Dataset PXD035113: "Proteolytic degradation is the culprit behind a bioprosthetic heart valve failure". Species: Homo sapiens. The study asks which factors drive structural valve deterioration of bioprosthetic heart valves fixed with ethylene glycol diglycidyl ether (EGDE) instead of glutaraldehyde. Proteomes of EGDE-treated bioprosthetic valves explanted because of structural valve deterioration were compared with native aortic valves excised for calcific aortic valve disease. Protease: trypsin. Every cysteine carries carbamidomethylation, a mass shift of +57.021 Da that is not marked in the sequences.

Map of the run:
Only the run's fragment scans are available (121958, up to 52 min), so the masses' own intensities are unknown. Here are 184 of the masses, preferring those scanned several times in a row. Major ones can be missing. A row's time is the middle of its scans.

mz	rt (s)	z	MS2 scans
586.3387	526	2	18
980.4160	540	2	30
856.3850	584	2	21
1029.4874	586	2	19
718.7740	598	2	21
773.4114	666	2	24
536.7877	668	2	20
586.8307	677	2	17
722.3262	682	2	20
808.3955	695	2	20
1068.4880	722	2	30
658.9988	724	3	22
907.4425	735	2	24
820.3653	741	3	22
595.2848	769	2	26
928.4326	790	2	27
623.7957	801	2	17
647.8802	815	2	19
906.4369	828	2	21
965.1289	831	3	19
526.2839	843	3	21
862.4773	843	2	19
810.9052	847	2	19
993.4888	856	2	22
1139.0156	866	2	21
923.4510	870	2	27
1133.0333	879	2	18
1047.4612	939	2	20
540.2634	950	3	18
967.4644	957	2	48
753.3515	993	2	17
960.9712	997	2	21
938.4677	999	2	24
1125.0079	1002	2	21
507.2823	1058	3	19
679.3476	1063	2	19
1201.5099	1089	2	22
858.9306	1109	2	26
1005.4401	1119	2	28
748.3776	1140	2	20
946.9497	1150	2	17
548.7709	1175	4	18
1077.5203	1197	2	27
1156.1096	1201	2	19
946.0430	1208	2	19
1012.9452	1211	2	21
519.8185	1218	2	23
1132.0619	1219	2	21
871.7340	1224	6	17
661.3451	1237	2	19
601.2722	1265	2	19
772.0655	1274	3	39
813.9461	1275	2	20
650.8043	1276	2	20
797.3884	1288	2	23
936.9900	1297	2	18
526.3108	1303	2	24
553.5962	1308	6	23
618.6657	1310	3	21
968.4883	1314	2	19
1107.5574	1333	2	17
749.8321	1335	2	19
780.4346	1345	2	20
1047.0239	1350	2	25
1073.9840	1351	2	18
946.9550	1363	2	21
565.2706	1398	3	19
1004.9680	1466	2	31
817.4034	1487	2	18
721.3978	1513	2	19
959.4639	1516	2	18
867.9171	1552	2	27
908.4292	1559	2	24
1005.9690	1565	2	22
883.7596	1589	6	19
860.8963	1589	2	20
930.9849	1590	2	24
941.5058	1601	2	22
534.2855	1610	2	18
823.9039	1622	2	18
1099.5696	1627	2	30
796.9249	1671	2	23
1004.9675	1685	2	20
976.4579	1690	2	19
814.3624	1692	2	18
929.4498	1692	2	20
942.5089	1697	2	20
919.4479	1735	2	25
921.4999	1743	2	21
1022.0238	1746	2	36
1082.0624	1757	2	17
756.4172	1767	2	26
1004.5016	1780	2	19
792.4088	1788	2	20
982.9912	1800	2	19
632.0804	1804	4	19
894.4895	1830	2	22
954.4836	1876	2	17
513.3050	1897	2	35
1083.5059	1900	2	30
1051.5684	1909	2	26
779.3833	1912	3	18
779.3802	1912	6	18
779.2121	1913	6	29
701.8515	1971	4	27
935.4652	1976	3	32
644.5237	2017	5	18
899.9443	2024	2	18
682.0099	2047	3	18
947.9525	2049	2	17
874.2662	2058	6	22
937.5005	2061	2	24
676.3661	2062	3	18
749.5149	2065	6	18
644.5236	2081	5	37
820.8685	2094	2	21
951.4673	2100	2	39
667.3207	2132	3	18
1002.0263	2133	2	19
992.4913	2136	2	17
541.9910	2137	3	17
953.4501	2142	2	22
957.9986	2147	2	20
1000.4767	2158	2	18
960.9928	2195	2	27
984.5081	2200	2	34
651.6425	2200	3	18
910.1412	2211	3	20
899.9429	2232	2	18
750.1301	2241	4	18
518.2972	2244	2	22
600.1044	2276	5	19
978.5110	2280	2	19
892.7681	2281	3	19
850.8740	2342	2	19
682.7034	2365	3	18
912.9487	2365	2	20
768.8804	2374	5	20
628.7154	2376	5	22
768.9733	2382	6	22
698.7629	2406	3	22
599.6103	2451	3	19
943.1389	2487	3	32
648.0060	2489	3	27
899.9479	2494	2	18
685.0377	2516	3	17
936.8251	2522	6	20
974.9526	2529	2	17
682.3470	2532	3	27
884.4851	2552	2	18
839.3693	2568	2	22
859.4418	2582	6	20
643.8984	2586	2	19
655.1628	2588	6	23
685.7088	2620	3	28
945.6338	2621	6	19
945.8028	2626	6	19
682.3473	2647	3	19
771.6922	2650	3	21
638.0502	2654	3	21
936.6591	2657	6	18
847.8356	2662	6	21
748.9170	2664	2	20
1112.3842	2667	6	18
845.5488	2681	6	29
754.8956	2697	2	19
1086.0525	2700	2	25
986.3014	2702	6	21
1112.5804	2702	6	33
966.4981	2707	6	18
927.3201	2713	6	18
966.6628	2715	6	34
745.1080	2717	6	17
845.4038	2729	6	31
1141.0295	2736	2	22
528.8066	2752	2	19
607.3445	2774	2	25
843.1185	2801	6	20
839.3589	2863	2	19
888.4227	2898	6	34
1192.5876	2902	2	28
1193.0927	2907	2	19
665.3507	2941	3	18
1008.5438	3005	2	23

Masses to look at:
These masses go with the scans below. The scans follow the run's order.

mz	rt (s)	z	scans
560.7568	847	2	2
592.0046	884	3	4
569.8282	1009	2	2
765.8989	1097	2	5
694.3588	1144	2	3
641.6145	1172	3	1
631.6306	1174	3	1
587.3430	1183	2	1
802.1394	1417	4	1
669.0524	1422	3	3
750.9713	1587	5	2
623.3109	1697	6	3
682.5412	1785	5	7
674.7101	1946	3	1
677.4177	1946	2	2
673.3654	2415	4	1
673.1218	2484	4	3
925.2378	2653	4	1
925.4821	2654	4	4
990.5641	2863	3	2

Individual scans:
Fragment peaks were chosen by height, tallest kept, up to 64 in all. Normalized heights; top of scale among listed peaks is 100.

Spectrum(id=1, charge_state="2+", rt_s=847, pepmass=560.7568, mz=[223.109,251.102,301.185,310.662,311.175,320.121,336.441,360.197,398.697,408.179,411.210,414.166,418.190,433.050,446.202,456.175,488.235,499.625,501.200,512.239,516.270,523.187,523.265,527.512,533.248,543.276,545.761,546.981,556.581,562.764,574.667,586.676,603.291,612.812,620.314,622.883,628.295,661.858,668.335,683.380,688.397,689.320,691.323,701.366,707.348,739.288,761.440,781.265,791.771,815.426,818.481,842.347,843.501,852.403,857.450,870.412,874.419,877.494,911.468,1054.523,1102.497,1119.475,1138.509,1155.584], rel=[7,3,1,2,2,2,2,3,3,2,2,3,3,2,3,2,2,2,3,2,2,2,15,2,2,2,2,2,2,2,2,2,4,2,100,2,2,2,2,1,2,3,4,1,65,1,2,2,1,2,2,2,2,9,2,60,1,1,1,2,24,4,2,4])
Likeliest peptide: SYYSPYGQR
Reliability: very high
Fragment annotation: {"y5": 620.314, "y6": 707.348, "y7": 870.412, "y4": 523.265, "y7-H2O": 852.403, "a2": 223.109, "y5-NH3": 603.291, "b4": 501.200, "b2": 251.102, "b3": 414.166, "int. PYGQ": 446.202, "y3": 360.197, "y5++": 310.662}

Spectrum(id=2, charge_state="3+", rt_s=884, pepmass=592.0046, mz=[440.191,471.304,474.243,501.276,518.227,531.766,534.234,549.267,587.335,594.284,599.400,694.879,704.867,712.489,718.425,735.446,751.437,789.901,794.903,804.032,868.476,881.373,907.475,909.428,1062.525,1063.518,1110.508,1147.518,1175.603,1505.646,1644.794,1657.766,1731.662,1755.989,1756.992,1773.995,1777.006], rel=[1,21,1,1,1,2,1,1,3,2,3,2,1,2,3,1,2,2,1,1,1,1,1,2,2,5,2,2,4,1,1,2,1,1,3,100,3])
Likeliest peptide: VRVYSLNDDLKPAKR
Reliability: high
Fragment annotation: {"prec": 1773.995, "y4": 471.304, "b10": 1175.603, "b6": 718.425, "y5": 599.400, "b5-H2O": 587.335, "b9": 1062.525, "b9++": 531.766, "y6": 712.489, "b4-NH3": 501.276}

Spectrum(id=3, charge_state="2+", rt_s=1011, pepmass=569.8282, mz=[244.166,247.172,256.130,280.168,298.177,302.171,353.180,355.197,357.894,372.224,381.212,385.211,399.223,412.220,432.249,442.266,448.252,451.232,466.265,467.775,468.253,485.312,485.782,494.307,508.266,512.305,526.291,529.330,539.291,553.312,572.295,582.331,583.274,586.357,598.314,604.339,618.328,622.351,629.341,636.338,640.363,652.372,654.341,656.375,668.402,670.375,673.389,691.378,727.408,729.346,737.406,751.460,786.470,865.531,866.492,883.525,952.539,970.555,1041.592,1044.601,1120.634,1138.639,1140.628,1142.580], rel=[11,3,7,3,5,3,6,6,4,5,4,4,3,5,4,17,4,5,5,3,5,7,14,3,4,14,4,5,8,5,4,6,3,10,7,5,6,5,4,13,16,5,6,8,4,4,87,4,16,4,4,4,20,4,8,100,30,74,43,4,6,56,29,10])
Likeliest peptide: PASPISTIQPK
Reliability: very high
Fragment annotation: {"y8": 883.525, "y6": 673.389, "y9": 970.555, "prec": 1138.639, "y10": 1041.592, "y9-H2O": 952.539, "y7": 786.470, "y8++": 442.266, "int. PISTIQ": 640.363, "y9++": 485.782, "int. PISTI": 512.305, "b7-H2O": 636.338, "y2": 244.166, "y5": 586.357, "y8-NH3": 866.492, "b3": 256.130, "y4": 485.312, "b4": 353.180, "b7": 654.341, "y3-NH3": 355.197, "y3": 372.224, "int. SPI": 298.177, "b5": 466.265, "int. SPIS": 385.211, "b5-H2O": 448.252, "int. PIST": 399.223, "int. IST": 302.171, "int. SPI-H2O": 280.168}

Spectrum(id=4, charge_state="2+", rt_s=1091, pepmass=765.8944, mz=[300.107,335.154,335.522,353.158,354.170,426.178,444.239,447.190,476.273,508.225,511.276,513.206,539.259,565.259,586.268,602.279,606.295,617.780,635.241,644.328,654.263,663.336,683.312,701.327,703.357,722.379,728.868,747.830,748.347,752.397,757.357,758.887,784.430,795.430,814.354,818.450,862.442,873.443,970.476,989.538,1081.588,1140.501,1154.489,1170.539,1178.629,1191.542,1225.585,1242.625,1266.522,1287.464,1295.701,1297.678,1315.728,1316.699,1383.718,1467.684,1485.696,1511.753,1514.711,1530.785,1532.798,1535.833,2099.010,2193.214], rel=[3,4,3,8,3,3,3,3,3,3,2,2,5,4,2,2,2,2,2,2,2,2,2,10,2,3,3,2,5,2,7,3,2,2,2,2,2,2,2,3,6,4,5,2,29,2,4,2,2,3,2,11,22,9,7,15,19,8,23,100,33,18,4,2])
Likeliest peptide: SQHPYVLTEDTLK
Reliability: high
Fragment annotation: {"prec": 1530.785, "y10": 1178.629, "y11-H2O": 1297.678, "b3": 353.158, "y9": 1081.588, "y4": 476.273, "y12++": 722.379, "b10": 1170.539}

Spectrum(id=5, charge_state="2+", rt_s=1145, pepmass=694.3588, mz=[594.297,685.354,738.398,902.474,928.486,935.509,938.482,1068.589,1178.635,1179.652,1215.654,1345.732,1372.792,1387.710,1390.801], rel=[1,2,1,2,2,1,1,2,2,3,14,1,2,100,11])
Likeliest peptide: GDFLAEGGGVRGPR
Reliability: low
Fragment annotation: {"prec": 1387.710, "y12": 1215.654, "y11": 1068.589, "prec-H2O++": 685.354, "y10-NH3": 938.482, "y8-NH3": 738.398}

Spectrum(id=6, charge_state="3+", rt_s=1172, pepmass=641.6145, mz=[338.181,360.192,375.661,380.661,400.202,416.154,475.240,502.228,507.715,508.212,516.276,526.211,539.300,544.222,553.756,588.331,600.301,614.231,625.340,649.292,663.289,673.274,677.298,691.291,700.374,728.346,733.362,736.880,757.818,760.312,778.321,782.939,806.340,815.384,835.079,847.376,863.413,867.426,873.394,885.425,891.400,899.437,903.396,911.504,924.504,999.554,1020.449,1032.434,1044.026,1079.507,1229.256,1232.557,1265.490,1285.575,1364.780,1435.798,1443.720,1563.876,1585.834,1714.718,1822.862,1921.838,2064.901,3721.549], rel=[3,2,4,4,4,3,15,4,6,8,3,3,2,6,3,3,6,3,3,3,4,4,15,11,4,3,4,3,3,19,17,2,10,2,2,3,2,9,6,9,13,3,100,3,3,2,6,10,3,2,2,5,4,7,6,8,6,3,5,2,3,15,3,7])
Likeliest peptide: AHYDGFSLEPESDHYR
Reliability: very high
Fragment annotation: {"y7": 903.396, "b7-H2O": 760.312, "b7": 778.321, "y3": 475.240, "y5": 677.298, "b8": 891.400, "b6": 691.291, "y6": 806.340, "y8": 1032.434, "y8-NH3++": 508.212, "b9": 1020.449, "y8-H2O++": 507.715, "b8-H2O": 873.394, "b5": 544.222, "y10": 1232.557, "a6": 663.289, "b7-H2O++": 380.661, "b6-H2O": 673.274, "b5-H2O": 526.211, "int. HYD": 416.154, "y2": 338.181, "y14": 1714.718}

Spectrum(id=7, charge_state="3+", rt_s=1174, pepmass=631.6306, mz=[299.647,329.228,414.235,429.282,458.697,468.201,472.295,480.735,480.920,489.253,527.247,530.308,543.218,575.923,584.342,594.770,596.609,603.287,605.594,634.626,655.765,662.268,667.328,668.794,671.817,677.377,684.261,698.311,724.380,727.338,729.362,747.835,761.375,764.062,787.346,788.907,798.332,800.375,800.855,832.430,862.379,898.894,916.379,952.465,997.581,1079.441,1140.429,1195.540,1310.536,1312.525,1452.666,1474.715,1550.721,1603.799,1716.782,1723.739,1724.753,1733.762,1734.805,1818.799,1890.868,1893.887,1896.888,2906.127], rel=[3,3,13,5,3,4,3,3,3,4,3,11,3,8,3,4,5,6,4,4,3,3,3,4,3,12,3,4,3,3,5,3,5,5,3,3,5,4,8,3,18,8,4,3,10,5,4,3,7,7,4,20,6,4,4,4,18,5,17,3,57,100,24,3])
Likeliest peptide: SAMEPDREYHFGQAVR
Reliability: moderate
Fragment annotation: {"y12": 1474.715, "y14": 1734.805, "y6": 677.377, "y5": 530.308, "b9": 1079.441, "y12-NH3++": 729.362, "y8++": 489.253, "b8": 916.379, "y14-H2O": 1716.782, "b8++": 458.697, "y8-NH3++": 480.735, "b7": 787.346}

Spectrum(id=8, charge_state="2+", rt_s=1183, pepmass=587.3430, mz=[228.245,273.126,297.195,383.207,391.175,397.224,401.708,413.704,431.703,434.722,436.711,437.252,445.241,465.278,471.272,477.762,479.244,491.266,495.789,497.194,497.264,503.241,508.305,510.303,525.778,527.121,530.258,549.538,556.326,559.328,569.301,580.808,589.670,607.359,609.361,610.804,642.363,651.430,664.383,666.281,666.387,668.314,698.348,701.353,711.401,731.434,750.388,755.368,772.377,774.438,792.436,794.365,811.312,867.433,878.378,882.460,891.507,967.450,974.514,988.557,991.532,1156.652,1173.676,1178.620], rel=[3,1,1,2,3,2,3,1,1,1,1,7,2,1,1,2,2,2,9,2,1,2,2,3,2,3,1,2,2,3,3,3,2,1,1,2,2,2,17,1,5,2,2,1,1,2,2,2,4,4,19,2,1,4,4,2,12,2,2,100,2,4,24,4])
Likeliest peptide: GKPVQGVAYVR
Reliability: very high
Fragment annotation: {"y9": 988.557, "prec": 1173.676, "y7": 792.436, "y6": 664.383, "y8": 891.507, "y3": 437.252, "b7": 666.387, "b5": 510.303, "y4-NH3": 491.266, "y5": 607.359}

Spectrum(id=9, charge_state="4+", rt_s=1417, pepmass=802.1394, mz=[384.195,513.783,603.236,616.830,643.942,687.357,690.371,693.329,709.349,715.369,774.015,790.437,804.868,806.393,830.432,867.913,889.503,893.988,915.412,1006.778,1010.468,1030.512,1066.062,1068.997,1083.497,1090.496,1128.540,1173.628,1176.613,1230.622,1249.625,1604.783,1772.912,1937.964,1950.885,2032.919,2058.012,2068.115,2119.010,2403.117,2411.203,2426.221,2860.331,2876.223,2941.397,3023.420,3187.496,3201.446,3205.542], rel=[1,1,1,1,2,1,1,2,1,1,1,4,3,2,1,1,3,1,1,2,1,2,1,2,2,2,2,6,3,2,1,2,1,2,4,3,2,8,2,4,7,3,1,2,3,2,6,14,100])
Likeliest peptide: none found

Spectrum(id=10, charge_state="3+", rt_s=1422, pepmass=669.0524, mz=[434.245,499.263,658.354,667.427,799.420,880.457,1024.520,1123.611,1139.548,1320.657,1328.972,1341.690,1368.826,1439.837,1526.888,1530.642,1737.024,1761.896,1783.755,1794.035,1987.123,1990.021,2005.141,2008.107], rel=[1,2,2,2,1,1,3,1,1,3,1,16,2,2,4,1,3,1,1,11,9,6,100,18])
Likeliest peptide: QT[-18.0106]GPISATLVMTRPIKGPR
Reliability: low
Fragment annotation: {"prec": 2005.141, "y17": 1794.035, "y14": 1526.888, "y16": 1737.024, "y13": 1439.837, "y12": 1368.826, "y6": 667.427}

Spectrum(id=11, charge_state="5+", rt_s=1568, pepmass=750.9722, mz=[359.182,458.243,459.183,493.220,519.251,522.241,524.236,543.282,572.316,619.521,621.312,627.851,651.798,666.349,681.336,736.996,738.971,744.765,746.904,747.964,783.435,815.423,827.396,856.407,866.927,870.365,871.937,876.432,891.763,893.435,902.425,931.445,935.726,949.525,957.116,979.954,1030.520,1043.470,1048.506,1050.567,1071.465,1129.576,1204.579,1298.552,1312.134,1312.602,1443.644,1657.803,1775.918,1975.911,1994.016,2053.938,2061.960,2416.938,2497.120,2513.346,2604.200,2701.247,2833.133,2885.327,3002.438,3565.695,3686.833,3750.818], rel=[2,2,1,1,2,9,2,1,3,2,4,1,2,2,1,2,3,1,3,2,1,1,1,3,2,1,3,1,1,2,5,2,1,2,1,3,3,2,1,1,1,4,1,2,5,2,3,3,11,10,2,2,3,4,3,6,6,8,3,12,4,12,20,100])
Likeliest peptide: GKWERPFEVKDTEEEDFHVDQVTTVKVPM[+15.9949]MK
Reliability: low
Other possibilities: GKWERPFEVKDTEEEDFHVDQVTTVKVPMM[+15.9949]K [low]
Fragment annotation, taking the likeliest candidate: {"prec": 3750.818, "b24-H2O": 2885.327, "y29": 3565.695, "y15": 1775.918, "b16": 1975.911, "y4": 522.241, "b22": 2701.247, "y22-H2O": 2604.200, "y5": 621.312, "b9": 1129.576, "b25": 3002.438, "b24-NH3++": 1443.644, "b8": 1030.520, "b16-NH3++": 979.954, "b11+++": 458.243, "y8": 949.525, "y9": 1050.567}

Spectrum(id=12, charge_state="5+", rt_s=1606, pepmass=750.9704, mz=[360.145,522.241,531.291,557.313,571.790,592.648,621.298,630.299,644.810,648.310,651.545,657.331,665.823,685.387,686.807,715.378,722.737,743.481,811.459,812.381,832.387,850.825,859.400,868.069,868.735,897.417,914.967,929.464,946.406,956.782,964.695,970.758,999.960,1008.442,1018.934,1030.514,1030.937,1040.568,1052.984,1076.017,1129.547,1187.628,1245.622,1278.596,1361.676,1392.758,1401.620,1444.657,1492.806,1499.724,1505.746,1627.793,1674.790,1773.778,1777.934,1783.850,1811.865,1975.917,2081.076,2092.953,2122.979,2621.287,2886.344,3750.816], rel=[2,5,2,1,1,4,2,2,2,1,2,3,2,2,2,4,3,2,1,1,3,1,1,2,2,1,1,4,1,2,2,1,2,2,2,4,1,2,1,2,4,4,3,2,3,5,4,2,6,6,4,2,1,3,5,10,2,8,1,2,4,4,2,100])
Likeliest peptide: GKWERPFEVKDTEEEDFHVDQVTTVKVPM[+15.9949]MK
Reliability: very low
Other possibilities: GKWERPFEVKDTEEEDFHVDQVTTVKVPMM[+15.9949]K [very low]
Fragment annotation, taking the likeliest candidate: {"prec": 3750.816, "b16": 1975.917, "y4": 522.241, "b8": 1030.514, "y15+++": 592.648, "b17": 2122.979, "b24-NH3": 2886.344, "b21+++": 868.069, "y5-CH4SO": 557.313, "b17-H2O++": 1052.984}

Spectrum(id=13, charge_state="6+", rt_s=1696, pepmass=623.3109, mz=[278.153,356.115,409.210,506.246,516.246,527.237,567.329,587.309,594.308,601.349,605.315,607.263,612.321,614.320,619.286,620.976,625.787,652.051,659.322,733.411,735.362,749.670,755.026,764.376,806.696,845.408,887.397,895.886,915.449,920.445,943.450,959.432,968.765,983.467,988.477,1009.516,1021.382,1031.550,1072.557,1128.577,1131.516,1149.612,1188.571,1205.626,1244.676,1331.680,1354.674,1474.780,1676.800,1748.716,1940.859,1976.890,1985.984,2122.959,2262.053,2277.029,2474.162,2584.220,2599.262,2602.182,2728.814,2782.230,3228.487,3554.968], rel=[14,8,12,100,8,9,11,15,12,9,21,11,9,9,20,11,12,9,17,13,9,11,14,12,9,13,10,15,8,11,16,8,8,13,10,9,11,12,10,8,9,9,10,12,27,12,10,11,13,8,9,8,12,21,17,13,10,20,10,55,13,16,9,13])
Likeliest peptide: GKWERPFEVKDTEEEDFHVDQVTTVKVPMMK
Reliability: high
Fragment annotation: {"y4": 506.246, "b21": 2602.182, "y11-NH3": 1244.676, "b17": 2122.959, "y5": 605.315, "b21-H2O": 2584.220, "y19": 2262.053, "y15+++": 587.309, "y2": 278.153, "y6": 733.411, "y17-H2O": 1985.984, "y10++": 567.329, "b15+++": 620.976, "b11-H2O": 1354.674, "b20": 2474.162}

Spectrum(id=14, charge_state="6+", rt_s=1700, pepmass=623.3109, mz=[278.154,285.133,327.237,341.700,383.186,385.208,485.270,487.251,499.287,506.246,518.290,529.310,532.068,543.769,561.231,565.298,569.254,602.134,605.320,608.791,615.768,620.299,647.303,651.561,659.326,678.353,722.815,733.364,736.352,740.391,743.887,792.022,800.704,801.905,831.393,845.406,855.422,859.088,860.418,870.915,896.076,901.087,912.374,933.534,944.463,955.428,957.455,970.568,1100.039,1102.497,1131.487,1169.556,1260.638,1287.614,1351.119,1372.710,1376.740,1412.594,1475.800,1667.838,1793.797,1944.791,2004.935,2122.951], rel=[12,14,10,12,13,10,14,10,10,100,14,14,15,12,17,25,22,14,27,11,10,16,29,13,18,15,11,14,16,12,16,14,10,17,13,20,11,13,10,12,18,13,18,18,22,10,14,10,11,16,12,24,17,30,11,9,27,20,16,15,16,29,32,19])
The same precursor as scan 13 and at about the same time. Shared peaks include that scan's b17, y2, y4 and y5.
Likeliest peptide: GKWERPFEVKDTEEEDFHVDQVTTVKVPMMK
Reliability: high
Fragment annotation: {"y4": 506.246, "y12": 1376.740, "y5": 605.320, "b9++": 565.298, "b17": 2122.951, "y8": 933.534, "b13++": 801.905, "y13": 1475.800, "prec-H2O^6": 620.299, "b11-NH3++": 678.353, "b22+++": 901.087, "y2": 278.154, "b22++": 1351.119, "b11": 1372.710}

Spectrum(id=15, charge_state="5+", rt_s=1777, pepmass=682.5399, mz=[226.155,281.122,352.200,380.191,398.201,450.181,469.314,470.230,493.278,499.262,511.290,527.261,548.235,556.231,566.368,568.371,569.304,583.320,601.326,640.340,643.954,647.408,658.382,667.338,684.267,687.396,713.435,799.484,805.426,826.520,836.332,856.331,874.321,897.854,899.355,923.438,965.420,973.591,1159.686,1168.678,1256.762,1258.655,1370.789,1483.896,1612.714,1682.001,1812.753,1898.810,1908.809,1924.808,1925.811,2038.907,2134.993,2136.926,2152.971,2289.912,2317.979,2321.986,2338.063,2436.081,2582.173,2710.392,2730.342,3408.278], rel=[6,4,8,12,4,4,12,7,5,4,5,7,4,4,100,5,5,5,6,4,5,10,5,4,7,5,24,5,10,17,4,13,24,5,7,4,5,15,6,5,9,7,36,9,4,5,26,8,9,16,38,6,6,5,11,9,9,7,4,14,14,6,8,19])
Likeliest peptide: VESKYGPPCPSCPAPEFLGGPSVFLFPPKPK, carrying a sodium ion in place of a proton (+21.982 Da) at an undetermined site
Reliability: low
Fragment annotation: {"y5": 566.368, "b17": 1925.811, "y13": 1370.789, "y6": 713.435, "y7": 826.520, "y8": 973.591, "b23": 2436.081, "y4": 469.314, "b20": 2152.971, "b17-NH3": 1908.809, "b12-NH3++": 684.267, "b18": 2038.907, "y2-H2O": 226.155, "y10": 1159.686}

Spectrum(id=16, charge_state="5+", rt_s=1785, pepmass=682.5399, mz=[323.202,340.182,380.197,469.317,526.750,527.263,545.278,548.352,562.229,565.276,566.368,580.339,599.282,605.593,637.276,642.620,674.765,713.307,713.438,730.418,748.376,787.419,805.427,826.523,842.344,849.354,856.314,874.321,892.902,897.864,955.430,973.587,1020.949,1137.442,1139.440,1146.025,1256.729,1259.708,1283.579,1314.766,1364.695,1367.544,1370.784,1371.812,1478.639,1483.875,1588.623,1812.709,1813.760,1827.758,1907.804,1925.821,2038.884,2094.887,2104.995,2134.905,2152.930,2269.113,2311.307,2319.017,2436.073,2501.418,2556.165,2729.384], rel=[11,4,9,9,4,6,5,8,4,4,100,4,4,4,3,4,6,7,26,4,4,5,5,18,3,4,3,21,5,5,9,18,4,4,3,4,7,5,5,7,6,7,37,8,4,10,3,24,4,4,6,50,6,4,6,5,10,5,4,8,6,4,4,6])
Likeliest peptide: VESKYGPPCPSCPAPEFLGGPSVFLFPPKPK + a sodium ion in place of a proton (+21.982 Da) (site open)
Reliability: low
Fragment annotation: {"y5": 566.368, "b17": 1925.821, "y13": 1370.784, "y6": 713.438, "y7": 826.523, "y8": 973.587, "b20": 2152.930, "y14": 1483.875, "y4": 469.317, "b22-H2O": 2319.017, "y11": 1256.729, "b12-NH3": 1367.544, "b17-H2O": 1907.804, "b18": 2038.884, "b23": 2436.073, "b20-H2O": 2134.905, "b24-NH3++": 1283.579, "y10++": 580.339}

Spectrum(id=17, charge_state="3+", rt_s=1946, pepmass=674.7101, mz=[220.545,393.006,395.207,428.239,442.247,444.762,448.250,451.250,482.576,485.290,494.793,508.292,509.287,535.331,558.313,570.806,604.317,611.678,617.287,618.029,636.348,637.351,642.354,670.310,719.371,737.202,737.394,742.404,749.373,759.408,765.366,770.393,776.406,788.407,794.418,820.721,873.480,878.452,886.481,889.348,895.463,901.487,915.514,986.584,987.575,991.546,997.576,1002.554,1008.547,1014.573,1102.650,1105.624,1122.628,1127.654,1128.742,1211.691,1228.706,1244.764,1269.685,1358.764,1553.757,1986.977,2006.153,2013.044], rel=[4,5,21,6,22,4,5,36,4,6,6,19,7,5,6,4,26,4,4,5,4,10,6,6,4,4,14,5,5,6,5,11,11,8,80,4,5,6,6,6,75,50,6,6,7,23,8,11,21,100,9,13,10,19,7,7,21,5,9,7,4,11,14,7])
Likeliest peptide: GPHALGAPSLLLTGTQLYGR
Reliability: very high
Fragment annotation: {"b11": 1014.573, "y7": 794.418, "y8": 895.463, "b10": 901.487, "b10++": 451.250, "b7": 604.317, "b10-H2O++": 442.247, "b13": 1228.706, "y9": 1008.547, "y3": 395.207, "b12": 1127.654, "y4": 508.292, "y6": 737.394, "y7-H2O": 776.406, "b9-H2O": 770.393, "b9": 788.407, "b19-H2O++": 915.514, "a11": 986.584, "y5": 636.348}

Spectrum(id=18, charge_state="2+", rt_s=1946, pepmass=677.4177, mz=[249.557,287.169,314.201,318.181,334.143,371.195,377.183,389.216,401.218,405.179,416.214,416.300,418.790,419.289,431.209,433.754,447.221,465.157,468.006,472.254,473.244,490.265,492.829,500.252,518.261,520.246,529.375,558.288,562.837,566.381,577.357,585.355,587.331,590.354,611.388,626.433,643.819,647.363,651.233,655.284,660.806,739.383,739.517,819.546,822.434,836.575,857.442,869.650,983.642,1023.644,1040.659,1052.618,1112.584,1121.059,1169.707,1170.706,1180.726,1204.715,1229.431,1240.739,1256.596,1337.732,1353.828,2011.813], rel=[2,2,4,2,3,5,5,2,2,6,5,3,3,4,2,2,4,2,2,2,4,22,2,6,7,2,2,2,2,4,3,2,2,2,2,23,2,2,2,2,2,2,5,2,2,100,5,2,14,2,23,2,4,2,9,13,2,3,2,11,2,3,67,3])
Likeliest peptide: LAEGFPLPLLKR
Reliability: very high
Fragment annotation: {"y7": 836.575, "prec": 1353.828, "y9": 1040.659, "y5": 626.433, "a5": 490.265, "y8": 983.642, "y10 iso1": 1170.706, "y11": 1240.739, "y10": 1169.707, "b5": 518.261, "int. AEGF": 405.179, "b5-H2O": 500.252, "y6": 739.517, "b4": 371.195, "y3": 416.300, "y7++": 418.790, "y10++": 585.355, "y4": 529.375, "y7-NH3": 819.546, "b11++": 590.354, "y9-NH3": 1023.644}

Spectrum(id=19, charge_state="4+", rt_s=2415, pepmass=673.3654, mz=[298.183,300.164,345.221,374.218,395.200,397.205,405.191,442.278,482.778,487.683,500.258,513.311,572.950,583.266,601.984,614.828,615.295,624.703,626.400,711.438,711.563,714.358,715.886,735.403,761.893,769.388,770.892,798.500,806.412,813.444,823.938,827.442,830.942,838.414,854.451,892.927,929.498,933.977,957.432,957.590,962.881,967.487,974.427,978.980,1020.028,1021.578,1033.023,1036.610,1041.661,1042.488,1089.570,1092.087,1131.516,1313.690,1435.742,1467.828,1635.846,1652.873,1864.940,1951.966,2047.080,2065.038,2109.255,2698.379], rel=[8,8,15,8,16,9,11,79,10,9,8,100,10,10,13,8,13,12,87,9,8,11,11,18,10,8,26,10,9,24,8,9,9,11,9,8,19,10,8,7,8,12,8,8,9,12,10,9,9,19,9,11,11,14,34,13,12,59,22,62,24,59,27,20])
Likeliest peptide: AFWLDVSHN[+0.9840]RLEALPNSLLAPLGR
Reliability: low
Other possibilities: AFWLDVSHNRLEALPN[+0.9840]SLLAPLGR [very low]
Fragment annotation, taking the likeliest candidate: {"y5": 513.311, "y6": 626.400, "y4": 442.278, "b17": 1951.966, "b18": 2065.038, "b13++": 770.892, "b18-H2O": 2047.080, "b16": 1864.940, "y3": 345.221, "b5-H2O": 615.295, "b17-H2O++": 967.487, "b14-H2O": 1635.846, "b3": 405.191, "b6-H2O": 714.358, "b18++": 1033.023, "b19++": 1089.570, "b4-H2O": 500.258}

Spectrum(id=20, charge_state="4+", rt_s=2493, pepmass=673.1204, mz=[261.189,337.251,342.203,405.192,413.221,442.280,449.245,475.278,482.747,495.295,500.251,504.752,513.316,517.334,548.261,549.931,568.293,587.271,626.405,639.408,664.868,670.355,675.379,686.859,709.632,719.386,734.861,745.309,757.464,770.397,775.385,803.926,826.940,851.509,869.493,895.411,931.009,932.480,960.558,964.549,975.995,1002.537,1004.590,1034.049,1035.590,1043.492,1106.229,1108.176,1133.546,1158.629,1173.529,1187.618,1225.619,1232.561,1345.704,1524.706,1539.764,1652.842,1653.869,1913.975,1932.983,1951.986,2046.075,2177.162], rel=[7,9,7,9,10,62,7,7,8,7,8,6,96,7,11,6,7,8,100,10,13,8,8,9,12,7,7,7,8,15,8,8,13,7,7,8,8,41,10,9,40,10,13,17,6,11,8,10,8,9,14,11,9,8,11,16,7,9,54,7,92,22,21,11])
Likeliest peptide: AFWLDVSHNRLEALPNSLLAPLGR
Reliability: high
Fragment annotation: {"y6": 626.405, "y5": 513.316, "b17-H2O": 1932.983, "y4": 442.280, "b16++": 932.480, "b17++": 975.995, "b18-H2O": 2046.075, "b13++": 770.397, "b14++": 826.940, "b19": 2177.162, "b3": 405.192, "b14": 1652.842, "b11++": 670.355, "b13": 1539.764, "b12++": 734.861}

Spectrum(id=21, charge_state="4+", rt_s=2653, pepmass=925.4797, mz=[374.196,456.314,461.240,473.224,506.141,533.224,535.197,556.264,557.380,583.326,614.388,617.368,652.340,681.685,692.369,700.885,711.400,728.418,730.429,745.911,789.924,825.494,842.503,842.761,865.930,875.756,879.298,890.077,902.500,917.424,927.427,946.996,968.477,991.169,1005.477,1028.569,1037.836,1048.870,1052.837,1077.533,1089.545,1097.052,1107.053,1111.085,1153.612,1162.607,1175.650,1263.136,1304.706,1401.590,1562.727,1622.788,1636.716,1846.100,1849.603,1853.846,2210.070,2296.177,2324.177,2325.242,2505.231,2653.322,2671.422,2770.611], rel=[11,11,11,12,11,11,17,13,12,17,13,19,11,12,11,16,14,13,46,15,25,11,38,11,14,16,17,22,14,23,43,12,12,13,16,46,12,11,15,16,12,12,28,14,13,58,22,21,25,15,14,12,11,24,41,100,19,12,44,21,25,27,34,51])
Likeliest peptide: VIEKFPAPVHICVSWESSSGIAEFWIN[+0.9840]GTPLVK
Reliability: moderate
Fragment annotation: {"b21++": 1162.607, "y9": 1028.569, "b21": 2324.177, "y8": 842.503, "b24-H2O": 2653.322, "y11": 1304.706, "y10": 1175.650, "b5": 617.368, "b19++": 1077.533, "b13++": 745.911, "y7-H2O": 711.400, "y6": 614.388, "b16++": 946.996, "a21": 2296.177, "y18++": 968.477, "b20-H2O++": 1097.052, "int. IAEF": 461.240, "y4": 456.314}

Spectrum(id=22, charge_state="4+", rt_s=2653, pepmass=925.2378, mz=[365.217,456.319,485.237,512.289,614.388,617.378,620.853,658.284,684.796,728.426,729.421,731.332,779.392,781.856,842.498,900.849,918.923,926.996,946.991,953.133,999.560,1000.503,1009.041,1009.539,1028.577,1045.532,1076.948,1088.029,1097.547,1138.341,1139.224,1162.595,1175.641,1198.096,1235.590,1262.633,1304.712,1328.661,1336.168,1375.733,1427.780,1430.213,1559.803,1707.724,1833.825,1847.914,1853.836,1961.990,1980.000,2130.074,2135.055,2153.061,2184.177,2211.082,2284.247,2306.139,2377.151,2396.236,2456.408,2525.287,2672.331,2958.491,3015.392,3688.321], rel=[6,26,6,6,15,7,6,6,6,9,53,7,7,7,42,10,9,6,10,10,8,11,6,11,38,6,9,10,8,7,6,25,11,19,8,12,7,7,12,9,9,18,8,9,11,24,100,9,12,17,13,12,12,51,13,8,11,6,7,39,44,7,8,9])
Likeliest peptide: VIEKFPAPVHICVSWESSSGIAEFWINGTPLVK
Reliability: high
Fragment annotation: {"b20": 2211.082, "y4": 456.319, "b21++": 1162.595, "b22++": 1198.096, "y6": 614.388, "b24++": 1336.168, "b23++": 1262.633, "b17": 1980.000, "b16++": 946.991, "b25+++": 953.133, "y7": 728.426, "b17-H2O": 1961.990, "b21-H2O": 2306.139, "b20-NH3++": 1097.547, "b5": 617.378, "int. PAPV": 365.217}

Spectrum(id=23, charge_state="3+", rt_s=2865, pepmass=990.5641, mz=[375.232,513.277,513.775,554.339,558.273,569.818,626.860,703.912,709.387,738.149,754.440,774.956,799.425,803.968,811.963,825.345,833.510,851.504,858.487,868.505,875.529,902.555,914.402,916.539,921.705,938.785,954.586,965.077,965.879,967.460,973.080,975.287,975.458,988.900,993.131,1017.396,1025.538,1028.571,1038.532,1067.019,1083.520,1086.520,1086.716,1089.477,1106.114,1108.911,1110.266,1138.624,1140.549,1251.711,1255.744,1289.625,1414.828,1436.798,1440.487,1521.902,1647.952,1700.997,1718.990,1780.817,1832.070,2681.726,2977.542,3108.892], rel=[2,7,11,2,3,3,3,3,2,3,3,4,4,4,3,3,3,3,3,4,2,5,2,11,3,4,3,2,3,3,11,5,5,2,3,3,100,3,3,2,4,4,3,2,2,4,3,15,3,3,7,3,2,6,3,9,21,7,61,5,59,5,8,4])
Likeliest peptide: VHANPLLIDVVTYLVALIPEPSAQQLR
Reliability: low
Fragment annotation: {"y9": 1025.538, "b16": 1718.990, "b17": 1832.070, "b15": 1647.952, "y10": 1138.624, "b17++": 916.539, "b18++": 973.080, "b16-H2O": 1700.997, "y9++": 513.277, "b14++": 774.956, "y10++": 569.818, "y11": 1251.711}

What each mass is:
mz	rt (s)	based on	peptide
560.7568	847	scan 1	SYYSPYGQR
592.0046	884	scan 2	VRVYSLNDDLKPAKR
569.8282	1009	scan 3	PASPISTIQPK
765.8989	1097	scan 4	SQHPYVLTEDTLK
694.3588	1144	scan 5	GDFLAEGGGVRGPR (uncertain)
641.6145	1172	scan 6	AHYDGFSLEPESDHYR
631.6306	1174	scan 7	SAMEPDREYHFGQAVR (uncertain)
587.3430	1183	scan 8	GKPVQGVAYVR
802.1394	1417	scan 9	unlabelled
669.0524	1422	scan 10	QT[-18.0106]GPISATLVMTRPIKGPR (only a guess)
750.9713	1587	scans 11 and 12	GKWERPFEVKDTEEEDFHVDQVTTVKVPM[+15.9949]MK (site uncertain)
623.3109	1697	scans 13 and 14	GKWERPFEVKDTEEEDFHVDQVTTVKVPMMK
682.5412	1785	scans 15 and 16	VESKYGPPCPSCPAPEFLGGPSVFLFPPKPK plus a sodium ion in place of a proton (+21.982 Da), site not determined (only a guess)
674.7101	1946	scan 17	GPHALGAPSLLLTGTQLYGR
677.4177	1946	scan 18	LAEGFPLPLLKR
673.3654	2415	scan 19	AFWLDVSHN[+0.9840]RLEALPNSLLAPLGR (uncertain)
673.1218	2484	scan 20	AFWLDVSHNRLEALPNSLLAPLGR
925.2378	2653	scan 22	VIEKFPAPVHICVSWESSSGIAEFWINGTPLVK
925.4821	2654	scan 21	VIEKFPAPVHICVSWESSSGIAEFWIN[+0.9840]GTPLVK (uncertain)
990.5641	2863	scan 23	VHANPLLIDVVTYLVALIPEPSAQQLR (uncertain)